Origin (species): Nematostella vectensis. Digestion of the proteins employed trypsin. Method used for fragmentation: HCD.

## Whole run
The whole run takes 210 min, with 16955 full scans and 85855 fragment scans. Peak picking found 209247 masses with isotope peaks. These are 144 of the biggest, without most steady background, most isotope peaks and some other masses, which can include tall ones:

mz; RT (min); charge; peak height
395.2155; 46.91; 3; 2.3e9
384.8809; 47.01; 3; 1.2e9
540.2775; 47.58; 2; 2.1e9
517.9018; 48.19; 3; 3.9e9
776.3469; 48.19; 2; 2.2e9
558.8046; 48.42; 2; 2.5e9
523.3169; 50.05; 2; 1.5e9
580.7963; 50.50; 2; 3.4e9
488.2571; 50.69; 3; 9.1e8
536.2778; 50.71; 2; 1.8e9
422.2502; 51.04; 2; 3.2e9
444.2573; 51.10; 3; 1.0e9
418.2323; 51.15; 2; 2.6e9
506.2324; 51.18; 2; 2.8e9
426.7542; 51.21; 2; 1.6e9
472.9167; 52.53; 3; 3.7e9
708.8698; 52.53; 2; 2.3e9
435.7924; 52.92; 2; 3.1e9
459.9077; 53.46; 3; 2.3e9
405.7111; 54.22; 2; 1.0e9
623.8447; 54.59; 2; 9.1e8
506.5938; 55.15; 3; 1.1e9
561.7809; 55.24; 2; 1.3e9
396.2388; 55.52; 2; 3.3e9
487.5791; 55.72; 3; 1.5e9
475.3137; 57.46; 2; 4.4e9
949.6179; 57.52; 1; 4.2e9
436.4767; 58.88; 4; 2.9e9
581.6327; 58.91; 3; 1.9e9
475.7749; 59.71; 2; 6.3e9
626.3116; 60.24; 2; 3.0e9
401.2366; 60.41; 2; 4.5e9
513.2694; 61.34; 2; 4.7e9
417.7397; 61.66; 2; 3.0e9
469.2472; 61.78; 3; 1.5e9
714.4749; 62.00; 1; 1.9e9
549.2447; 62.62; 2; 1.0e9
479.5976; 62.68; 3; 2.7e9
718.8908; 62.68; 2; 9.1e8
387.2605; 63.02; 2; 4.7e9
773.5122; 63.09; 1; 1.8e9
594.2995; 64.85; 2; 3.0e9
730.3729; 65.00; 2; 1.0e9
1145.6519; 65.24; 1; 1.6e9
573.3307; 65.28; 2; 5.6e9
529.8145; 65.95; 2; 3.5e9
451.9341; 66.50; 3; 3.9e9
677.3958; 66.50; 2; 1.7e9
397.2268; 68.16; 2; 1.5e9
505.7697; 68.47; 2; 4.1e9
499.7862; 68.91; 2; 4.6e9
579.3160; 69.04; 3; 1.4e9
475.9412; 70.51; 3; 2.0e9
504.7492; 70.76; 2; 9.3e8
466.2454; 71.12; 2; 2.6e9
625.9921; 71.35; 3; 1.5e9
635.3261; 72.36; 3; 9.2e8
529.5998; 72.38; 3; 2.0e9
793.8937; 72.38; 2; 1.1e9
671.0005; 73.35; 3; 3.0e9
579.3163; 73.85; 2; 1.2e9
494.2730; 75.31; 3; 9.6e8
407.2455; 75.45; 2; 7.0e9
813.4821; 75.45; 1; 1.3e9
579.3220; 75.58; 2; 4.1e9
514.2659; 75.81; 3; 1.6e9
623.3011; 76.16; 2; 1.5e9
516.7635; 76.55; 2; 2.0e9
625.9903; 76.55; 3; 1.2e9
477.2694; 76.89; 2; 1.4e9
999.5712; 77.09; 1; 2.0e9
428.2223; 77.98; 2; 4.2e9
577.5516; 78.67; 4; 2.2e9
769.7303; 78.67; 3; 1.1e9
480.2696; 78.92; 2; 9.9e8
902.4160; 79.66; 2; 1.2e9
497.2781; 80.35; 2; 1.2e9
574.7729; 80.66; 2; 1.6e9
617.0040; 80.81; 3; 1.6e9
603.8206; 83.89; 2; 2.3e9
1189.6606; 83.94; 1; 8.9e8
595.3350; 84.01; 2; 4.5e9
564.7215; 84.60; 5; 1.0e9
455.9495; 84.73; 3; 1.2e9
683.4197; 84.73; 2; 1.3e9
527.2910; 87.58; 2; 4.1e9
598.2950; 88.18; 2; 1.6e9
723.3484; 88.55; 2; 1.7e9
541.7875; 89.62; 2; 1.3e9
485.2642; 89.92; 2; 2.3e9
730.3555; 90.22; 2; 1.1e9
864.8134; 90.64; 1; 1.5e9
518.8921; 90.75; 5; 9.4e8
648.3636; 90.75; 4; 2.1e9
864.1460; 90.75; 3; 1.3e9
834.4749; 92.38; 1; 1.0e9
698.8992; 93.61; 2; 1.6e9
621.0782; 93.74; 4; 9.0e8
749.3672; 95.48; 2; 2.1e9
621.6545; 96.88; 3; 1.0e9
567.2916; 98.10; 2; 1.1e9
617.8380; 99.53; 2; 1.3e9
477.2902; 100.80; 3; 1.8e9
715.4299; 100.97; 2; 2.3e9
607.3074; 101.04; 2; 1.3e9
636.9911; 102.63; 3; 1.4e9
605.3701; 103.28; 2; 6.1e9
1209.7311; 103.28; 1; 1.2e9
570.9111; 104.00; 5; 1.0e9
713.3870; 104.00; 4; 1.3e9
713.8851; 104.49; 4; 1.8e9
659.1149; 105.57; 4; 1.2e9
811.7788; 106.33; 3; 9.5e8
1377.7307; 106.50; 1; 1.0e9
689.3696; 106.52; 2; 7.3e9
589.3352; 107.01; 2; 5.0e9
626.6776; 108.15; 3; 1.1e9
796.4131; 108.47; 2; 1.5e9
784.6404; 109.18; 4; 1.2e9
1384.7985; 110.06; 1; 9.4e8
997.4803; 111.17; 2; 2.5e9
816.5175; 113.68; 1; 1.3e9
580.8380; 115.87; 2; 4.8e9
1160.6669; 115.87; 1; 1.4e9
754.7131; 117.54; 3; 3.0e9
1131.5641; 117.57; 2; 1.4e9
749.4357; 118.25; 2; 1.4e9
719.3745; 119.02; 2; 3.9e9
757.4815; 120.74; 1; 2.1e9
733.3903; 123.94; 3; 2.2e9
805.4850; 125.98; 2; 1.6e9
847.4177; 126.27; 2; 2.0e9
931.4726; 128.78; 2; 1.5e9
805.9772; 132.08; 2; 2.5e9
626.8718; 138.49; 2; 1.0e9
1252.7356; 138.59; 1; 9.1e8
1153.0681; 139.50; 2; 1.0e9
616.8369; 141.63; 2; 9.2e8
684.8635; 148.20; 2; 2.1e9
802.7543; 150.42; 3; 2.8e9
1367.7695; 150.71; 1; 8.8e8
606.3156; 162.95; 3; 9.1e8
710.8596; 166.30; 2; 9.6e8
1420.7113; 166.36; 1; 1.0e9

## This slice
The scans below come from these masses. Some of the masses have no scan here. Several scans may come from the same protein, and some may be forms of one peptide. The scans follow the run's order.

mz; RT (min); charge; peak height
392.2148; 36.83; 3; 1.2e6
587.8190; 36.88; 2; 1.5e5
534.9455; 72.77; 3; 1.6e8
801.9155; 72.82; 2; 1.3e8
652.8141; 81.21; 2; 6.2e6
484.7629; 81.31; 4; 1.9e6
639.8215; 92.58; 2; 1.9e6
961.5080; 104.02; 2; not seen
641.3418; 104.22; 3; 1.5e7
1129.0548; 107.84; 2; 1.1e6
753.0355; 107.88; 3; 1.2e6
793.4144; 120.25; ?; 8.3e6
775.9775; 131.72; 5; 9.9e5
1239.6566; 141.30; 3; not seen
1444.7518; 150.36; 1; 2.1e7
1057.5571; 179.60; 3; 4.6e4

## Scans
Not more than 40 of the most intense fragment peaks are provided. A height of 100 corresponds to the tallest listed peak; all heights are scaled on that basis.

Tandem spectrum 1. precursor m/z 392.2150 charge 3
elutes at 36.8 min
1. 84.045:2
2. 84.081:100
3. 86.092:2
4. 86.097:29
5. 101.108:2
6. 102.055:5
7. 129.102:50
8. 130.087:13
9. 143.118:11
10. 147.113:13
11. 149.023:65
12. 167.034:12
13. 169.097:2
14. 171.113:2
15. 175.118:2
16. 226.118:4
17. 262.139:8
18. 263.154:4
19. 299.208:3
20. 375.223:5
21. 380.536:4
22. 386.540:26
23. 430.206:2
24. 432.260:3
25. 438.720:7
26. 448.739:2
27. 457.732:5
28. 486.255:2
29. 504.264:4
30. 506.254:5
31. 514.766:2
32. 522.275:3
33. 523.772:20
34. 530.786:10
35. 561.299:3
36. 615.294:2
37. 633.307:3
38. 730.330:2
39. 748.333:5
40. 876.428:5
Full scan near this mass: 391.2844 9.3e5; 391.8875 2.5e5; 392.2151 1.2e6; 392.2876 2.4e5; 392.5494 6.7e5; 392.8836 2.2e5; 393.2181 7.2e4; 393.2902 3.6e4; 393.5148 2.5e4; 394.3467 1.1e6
Top candidate: KGIKDEELDK
Confidence: very strong
Competing matches: none
From: Uncharacterized protein (NEMVEDRAFT_v1g248130, A7SYQ0)
Interpreted peaks:
84.045 → E-18 immonium
84.081 → K-17 immonium
86.097 → L/I immonium
101.108 → a1
102.055 → E immonium
129.102 → y1-18
130.087 → y1-17
147.113 → y1
169.097 → b2-17
262.139 → y2
263.154 → b5-17^2
299.208 → b3
375.223 → y3
386.540 → prec-17^3
430.206 → y7-17^2
438.720 → y7^2
448.739 → b8-17^2
486.255 → y4-18
504.264 → y4
506.254 → b9-17^2
514.766 → b9^2
523.772 → y9^2
615.294 → y5-18
633.307 → y5
730.330 → y6-18
748.333 → y6
876.428 → y7

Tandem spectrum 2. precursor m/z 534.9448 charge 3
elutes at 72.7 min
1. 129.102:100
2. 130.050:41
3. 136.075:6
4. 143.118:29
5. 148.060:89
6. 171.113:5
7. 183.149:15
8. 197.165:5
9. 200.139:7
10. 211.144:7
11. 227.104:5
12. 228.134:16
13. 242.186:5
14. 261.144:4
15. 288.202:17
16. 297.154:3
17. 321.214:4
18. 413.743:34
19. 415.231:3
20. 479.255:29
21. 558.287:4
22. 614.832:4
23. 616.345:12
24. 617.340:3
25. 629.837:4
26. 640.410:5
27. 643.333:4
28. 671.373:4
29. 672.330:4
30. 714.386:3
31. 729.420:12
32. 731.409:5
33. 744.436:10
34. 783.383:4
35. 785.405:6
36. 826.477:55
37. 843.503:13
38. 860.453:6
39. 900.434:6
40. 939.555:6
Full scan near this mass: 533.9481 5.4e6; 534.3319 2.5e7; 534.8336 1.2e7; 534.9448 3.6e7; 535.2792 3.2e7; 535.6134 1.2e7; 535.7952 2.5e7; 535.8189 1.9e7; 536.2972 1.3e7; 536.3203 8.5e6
Top candidate: GIKDEELDKSVAGLE
Confidence: very strong
Competing matches: none
From: Uncharacterized protein (NEMVEDRAFT_v1g248130, A7SYQ0)
Interpreted peaks:
130.050 → y1-18
143.118 → a2
148.060 → y1
171.113 → b2
228.134 → int VAG
261.144 → y2
558.287 → b10^2
643.333 → b12^2
672.330 → b6
785.405 → b7
900.434 → b8

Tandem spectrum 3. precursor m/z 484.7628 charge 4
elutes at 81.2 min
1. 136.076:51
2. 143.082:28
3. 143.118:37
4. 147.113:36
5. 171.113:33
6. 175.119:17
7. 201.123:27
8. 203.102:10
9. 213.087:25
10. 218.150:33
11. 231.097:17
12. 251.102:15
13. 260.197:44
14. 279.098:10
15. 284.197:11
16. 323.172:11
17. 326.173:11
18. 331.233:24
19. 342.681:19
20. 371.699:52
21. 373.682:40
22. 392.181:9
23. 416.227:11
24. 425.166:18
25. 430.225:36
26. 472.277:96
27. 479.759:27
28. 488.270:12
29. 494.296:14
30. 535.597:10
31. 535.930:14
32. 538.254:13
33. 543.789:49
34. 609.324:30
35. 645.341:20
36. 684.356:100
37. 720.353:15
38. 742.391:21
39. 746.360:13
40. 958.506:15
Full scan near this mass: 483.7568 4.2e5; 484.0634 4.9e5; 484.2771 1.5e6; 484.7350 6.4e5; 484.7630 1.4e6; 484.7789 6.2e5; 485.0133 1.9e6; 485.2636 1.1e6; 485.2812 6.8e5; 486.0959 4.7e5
Top candidate: TEIH(+57.02)AHLVQLQDYLAK
Confidence: weak
Competing matches: TEIHAH(+57.02)LVQLQDYLAK (very weak)
From: Uncharacterized protein (NEMVEDRAFT_v1g248130, A7SYQ0), if the peptide is right
Interpreted peaks (top candidate):
136.076 → Y immonium
147.113 → y1
201.123 → y2-17
203.102 → a2
213.087 → b2-18
218.150 → y2
231.097 → b2
251.102 → int DY-28
279.098 → int DY
326.173 → b3-18
331.233 → y3
373.682 → b6^2
392.181 → int DYL
430.225 → b7^2
479.759 → b8^2
494.296 → y4
543.789 → b9^2
609.324 → y5
720.353 → y6-17
746.360 → b6
958.506 → b8

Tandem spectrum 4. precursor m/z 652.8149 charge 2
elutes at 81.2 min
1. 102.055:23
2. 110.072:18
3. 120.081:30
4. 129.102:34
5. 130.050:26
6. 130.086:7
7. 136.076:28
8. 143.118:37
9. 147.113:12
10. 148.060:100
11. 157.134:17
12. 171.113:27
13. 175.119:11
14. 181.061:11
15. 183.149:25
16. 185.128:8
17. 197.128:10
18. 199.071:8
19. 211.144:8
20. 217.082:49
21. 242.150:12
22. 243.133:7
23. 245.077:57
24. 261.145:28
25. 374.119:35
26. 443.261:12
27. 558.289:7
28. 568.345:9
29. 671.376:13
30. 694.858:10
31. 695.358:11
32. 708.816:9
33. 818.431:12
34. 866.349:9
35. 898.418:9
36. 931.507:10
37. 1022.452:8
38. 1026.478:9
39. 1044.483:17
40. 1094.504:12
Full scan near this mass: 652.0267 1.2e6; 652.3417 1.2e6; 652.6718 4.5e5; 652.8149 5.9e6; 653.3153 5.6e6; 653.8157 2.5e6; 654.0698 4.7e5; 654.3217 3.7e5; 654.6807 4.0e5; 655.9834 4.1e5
Top candidate: DEELDKSVAGLE
Confidence: strong
Competing matches: none
From: Uncharacterized protein (NEMVEDRAFT_v1g248130, A7SYQ0)
Interpreted peaks:
102.055 → E immonium
130.050 → y1-18
143.118 → int VA-28
148.060 → y1
171.113 → int VA
217.082 → a2
242.150 → int AGL
243.133 → y2-18
245.077 → b2
261.145 → y2
374.119 → b3
818.431 → y8
898.418 → b8-18
931.507 → y9
1026.478 → b10-18
1044.483 → b10

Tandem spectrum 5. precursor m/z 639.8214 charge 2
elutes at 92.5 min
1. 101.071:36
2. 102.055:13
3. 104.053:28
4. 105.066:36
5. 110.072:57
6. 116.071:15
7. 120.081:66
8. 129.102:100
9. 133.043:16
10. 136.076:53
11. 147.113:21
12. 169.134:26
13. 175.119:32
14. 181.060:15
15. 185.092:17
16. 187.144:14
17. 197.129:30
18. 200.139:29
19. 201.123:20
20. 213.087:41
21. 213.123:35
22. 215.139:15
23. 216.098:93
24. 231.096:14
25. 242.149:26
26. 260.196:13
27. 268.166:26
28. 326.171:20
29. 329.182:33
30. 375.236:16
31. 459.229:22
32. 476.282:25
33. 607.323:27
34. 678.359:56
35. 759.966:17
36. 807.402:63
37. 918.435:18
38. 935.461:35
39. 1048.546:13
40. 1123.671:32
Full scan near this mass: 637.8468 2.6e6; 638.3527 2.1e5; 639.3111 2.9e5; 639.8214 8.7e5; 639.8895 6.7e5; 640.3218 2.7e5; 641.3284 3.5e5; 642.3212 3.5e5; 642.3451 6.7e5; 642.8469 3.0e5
Top candidate: ETLQEAMTSLR
Confidence: very strong
Competing matches: none
From: Serpin domain-containing protein (NEMVEDRAFT_v1g186693, A7S7S1)
Interpreted peaks:
101.071 → Q immonium
102.055 → a1
104.053 → M immonium
175.119 → y1
213.087 → b2-18
231.096 → b2
326.171 → b3-18
375.236 → y3
459.229 → y8-18^2
476.282 → y4
607.323 → y5
678.359 → y6
807.402 → y7
918.435 → y8-17
935.461 → y8
1048.546 → y9

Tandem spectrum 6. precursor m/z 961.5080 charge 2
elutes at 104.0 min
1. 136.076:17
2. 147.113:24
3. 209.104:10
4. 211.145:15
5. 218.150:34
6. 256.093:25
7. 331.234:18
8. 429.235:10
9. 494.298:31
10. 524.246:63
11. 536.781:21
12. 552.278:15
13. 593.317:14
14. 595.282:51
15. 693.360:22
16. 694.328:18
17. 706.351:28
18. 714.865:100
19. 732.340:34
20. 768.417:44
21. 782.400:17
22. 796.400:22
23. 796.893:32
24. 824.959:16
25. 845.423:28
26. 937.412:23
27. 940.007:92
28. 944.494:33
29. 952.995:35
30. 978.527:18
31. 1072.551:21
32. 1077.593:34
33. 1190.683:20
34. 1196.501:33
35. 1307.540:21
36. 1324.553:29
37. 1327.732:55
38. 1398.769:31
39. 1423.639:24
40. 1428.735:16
Top candidate: (+43.01)-TEIHAHLVQLQDYLAK
Confidence: strong
Competing matches: none
From: Uncharacterized protein (NEMVEDRAFT_v1g248130, A7SYQ0)
Interpreted peaks:
136.076 → Y immonium
147.113 → y1
209.104 → int HA
218.150 → y2
256.093 → b2-18
331.234 → y3
494.298 → y4
524.246 → b4
536.781 → b9^2
593.317 → b10^2
595.282 → b5
706.351 → b12-17^2
714.865 → b12^2
732.340 → b6
768.417 → y13^2
796.400 → b13^2
824.959 → y14^2
845.423 → b7
944.494 → b8
952.995 → prec-17^2
978.527 → y8
1072.551 → b9
1077.593 → y9
1190.683 → y10
1327.732 → y11
1398.769 → y12
1428.735 → b12

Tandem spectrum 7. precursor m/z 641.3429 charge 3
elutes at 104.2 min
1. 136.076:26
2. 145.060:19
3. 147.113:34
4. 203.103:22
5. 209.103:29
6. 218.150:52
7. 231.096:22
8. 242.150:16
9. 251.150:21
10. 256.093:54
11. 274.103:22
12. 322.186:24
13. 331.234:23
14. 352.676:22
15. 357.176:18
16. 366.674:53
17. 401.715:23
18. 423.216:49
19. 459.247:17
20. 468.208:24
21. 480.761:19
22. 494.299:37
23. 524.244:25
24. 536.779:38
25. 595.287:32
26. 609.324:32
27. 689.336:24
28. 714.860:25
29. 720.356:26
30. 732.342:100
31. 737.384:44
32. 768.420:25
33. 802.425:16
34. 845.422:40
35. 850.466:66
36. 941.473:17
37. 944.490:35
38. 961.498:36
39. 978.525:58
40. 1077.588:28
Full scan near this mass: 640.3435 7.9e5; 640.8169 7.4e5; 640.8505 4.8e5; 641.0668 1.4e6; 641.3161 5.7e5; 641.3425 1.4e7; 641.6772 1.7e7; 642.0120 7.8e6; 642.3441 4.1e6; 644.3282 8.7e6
The same neutral mass as scan 6, in a different charge state and at about the same time. Recurring here: that scan's b12^2, y1, y2, y3, y4, y8, y9 and y13^2.
Top candidate: (+43.01)-TEIHAHLVQLQDYLAK
Confidence: strong
Competing matches: none
From: Uncharacterized protein (NEMVEDRAFT_v1g248130, A7SYQ0)
Interpreted peaks:
136.076 → Y immonium
145.060 → b1
147.113 → y1
209.103 → int HA
218.150 → y2
242.150 → int QL
251.150 → int IH
256.093 → b2-18
274.103 → b2
322.186 → int IHA
331.234 → y3
357.176 → int LQD
366.674 → b6^2
423.216 → b7^2
459.247 → int IHAH
480.761 → y8-18^2
494.299 → y4
524.244 → b4
536.779 → b9^2
595.287 → b5
609.324 → y5
714.860 → b12^2
720.356 → y6-17
732.342 → b6
737.384 → y6
768.420 → y13^2
845.422 → b7
850.466 → y7
944.490 → b8
961.498 → y8-17
978.525 → y8
1077.588 → y9

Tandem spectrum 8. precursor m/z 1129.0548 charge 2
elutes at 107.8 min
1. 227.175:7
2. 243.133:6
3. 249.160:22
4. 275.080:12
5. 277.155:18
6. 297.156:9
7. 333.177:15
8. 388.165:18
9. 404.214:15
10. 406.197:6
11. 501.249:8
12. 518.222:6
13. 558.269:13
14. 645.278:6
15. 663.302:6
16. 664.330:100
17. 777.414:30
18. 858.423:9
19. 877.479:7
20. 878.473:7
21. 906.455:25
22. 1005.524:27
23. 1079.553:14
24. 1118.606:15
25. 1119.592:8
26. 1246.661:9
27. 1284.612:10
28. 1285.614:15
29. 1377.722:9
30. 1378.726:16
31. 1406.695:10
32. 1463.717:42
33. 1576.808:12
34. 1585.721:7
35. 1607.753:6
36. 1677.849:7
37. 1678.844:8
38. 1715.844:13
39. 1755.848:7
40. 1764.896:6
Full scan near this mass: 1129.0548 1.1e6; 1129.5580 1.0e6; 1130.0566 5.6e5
Top candidate: YLESSTLGC(+57.02)QIVELPYAGEK
Confidence: very strong
Competing matches: none
From: Serpin domain-containing protein (NEMVEDRAFT_v1g186693, A7S7S1)
Interpreted peaks:
243.133 → int LE
249.160 → a2
277.155 → b2
333.177 → y3
404.214 → y4
406.197 → b3
501.249 → int C(+57.02)QIV
518.222 → int PYAGE
663.302 → b6-18
664.330 → y6
777.414 → y7
906.455 → y8
1005.524 → y9
1118.606 → y10
1246.661 → y11
1406.695 → y12
1463.717 → y13
1576.808 → y14
1677.849 → y15
1678.844 → y15 iso1
1764.896 → y16

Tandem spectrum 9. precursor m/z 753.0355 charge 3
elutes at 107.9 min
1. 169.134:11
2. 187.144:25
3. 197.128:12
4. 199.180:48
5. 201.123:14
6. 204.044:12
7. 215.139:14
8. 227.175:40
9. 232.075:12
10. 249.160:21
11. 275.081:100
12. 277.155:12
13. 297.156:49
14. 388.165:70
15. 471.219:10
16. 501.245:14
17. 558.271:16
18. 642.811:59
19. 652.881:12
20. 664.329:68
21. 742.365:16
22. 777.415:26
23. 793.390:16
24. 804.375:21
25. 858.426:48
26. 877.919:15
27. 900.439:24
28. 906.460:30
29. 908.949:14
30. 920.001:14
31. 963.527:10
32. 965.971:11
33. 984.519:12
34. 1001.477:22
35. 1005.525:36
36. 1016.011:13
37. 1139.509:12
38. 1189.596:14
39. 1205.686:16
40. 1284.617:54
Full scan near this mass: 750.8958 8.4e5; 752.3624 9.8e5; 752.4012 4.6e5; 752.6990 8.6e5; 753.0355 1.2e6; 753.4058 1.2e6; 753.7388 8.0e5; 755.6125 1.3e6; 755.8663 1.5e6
The same neutral mass as scan 8, at another charge and at about the same time. Shared peaks include that scan's b2, y6, y7, y8 and y9.
Top candidate: YLESSTLGC(+57.02)QIVELPYAGEK
Confidence: strong
Competing matches: none
From: Serpin domain-containing protein (NEMVEDRAFT_v1g186693, A7S7S1)
Interpreted peaks:
249.160 → a2
277.155 → b2
664.329 → y6
777.415 → y7
906.460 → y8
1005.525 → y9
1139.509 → b10

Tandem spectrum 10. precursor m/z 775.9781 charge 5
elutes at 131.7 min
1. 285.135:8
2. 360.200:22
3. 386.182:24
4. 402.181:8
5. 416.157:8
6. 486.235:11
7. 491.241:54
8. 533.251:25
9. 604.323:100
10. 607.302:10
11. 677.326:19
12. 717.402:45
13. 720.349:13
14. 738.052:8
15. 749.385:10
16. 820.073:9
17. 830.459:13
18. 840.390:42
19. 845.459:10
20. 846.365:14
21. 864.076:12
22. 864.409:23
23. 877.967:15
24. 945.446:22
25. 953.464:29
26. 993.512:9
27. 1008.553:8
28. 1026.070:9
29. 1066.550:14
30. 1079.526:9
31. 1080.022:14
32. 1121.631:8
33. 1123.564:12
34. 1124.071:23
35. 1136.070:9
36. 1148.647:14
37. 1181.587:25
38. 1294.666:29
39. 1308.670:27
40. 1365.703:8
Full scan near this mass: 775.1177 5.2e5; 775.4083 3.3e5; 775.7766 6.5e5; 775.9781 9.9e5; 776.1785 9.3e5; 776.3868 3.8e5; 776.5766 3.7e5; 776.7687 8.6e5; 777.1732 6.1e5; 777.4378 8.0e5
Top candidate: TFHFPTDVPEKFHDFLQALNASNSDGNQILMANR at M+1
Confidence: moderate
Competing matches: none
From: Serpin domain-containing protein (NEMVEDRAFT_v1g186693, A7S7S1), if the peptide is right
Interpreted peaks:
285.135 → int FH
360.200 → y3
386.182 → b3
491.241 → y4
533.251 → b4
604.323 → y5
717.402 → y6
845.459 → y7
846.365 → b7
945.446 → b8
1079.526 → b18^2
1080.022 → y20-18^2
1136.070 → b19^2

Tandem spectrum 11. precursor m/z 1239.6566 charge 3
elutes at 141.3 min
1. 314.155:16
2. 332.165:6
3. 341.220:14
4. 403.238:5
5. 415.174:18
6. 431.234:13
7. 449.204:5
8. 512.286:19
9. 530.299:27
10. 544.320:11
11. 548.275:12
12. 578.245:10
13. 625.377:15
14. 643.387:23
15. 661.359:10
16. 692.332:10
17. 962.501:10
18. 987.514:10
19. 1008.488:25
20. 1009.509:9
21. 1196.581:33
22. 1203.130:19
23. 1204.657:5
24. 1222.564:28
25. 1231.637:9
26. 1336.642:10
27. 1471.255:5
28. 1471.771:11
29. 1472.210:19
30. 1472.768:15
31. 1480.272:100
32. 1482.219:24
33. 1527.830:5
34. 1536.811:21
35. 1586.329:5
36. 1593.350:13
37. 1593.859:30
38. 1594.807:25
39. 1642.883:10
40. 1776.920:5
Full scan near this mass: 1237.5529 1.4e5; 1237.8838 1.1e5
Top candidate: LSMVVLLPNEVDGLGKLESSLNKETLQEAMTSLR at M+2
Confidence: weak
Competing matches: none
From: Serpin domain-containing protein (NEMVEDRAFT_v1g186693, A7S7S1), if the peptide is right
Interpreted peaks:
314.155 → b3-18
332.165 → b3
403.238 → a4
431.234 → b4
512.286 → b5-18
530.299 → b5
625.377 → b6-18
643.387 → b6
1203.130 → y22^2
1471.255 → y27-18^2
1480.272 → y27^2
1536.811 → y28^2
1593.350 → y29^2
1593.859 → y29^2 iso1
1642.883 → y30^2

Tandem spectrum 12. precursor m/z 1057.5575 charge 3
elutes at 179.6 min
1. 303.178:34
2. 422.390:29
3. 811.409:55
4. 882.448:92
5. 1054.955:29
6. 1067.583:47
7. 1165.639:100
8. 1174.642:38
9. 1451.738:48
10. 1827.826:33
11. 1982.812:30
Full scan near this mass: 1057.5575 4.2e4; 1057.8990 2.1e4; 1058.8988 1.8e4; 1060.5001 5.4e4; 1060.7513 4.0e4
Top candidate: VLTAQDGQTNLFYSPASIVVALAMTYLGAR
Confidence: weak
Competing matches: none
From: Serpin domain-containing protein (NEMVEDRAFT_v1g186693, A7S7S1), if the peptide is right
Interpreted peaks:
303.178 → y3
811.409 → y7
882.448 → y8
1165.639 → y11
1451.738 → b13

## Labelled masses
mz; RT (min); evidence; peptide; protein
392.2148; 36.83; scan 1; KGIKDEELDK; Uncharacterized protein (A7SYQ0)
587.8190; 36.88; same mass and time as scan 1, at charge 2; KGIKDEELDK; Uncharacterized protein (A7SYQ0)
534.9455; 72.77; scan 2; GIKDEELDKSVAGLE; Uncharacterized protein (A7SYQ0)
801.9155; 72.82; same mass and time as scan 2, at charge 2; GIKDEELDKSVAGLE; Uncharacterized protein (A7SYQ0)
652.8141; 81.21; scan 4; DEELDKSVAGLE; Uncharacterized protein (A7SYQ0)
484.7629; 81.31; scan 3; TEIH(+57.02)AHLVQLQDYLAK (only a guess); Uncharacterized protein (A7SYQ0), if the peptide is right
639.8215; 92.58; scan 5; ETLQEAMTSLR; Serpin domain-containing protein (A7S7S1)
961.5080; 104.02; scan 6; (+43.01)-TEIHAHLVQLQDYLAK; Uncharacterized protein (A7SYQ0)
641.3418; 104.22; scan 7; (+43.01)-TEIHAHLVQLQDYLAK; Uncharacterized protein (A7SYQ0)
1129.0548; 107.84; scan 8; YLESSTLGC(+57.02)QIVELPYAGEK; Serpin domain-containing protein (A7S7S1)
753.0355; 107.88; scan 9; YLESSTLGC(+57.02)QIVELPYAGEK; Serpin domain-containing protein (A7S7S1)
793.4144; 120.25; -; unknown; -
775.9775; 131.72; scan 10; TFHFPTDVPEKFHDFLQALNASNSDGNQILMANR at M+1 (uncertain); Serpin domain-containing protein (A7S7S1), if the peptide is right
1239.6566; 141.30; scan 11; LSMVVLLPNEVDGLGKLESSLNKETLQEAMTSLR at M+2 (uncertain); Serpin domain-containing protein (A7S7S1), if the peptide is right
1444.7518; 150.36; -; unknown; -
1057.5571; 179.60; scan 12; VLTAQDGQTNLFYSPASIVVALAMTYLGAR (uncertain); Serpin domain-containing protein (A7S7S1), if the peptide is right

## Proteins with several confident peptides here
- Scans 1, 2, 4, 6 and 7: 4 peptides of Uncharacterized protein (NEMVEDRAFT_v1g248130, A7SYQ0). These scans cover residues 151-182 of its 182 residues. Scan 3 may belong here too.
- Scans 5, 8 and 9: 2 peptides of Serpin domain-containing protein (NEMVEDRAFT_v1g186693, A7S7S1). These scans cover residues 207-226 and 250-260 of its 380 residues. Scans 10, 11 and 12 may belong here too.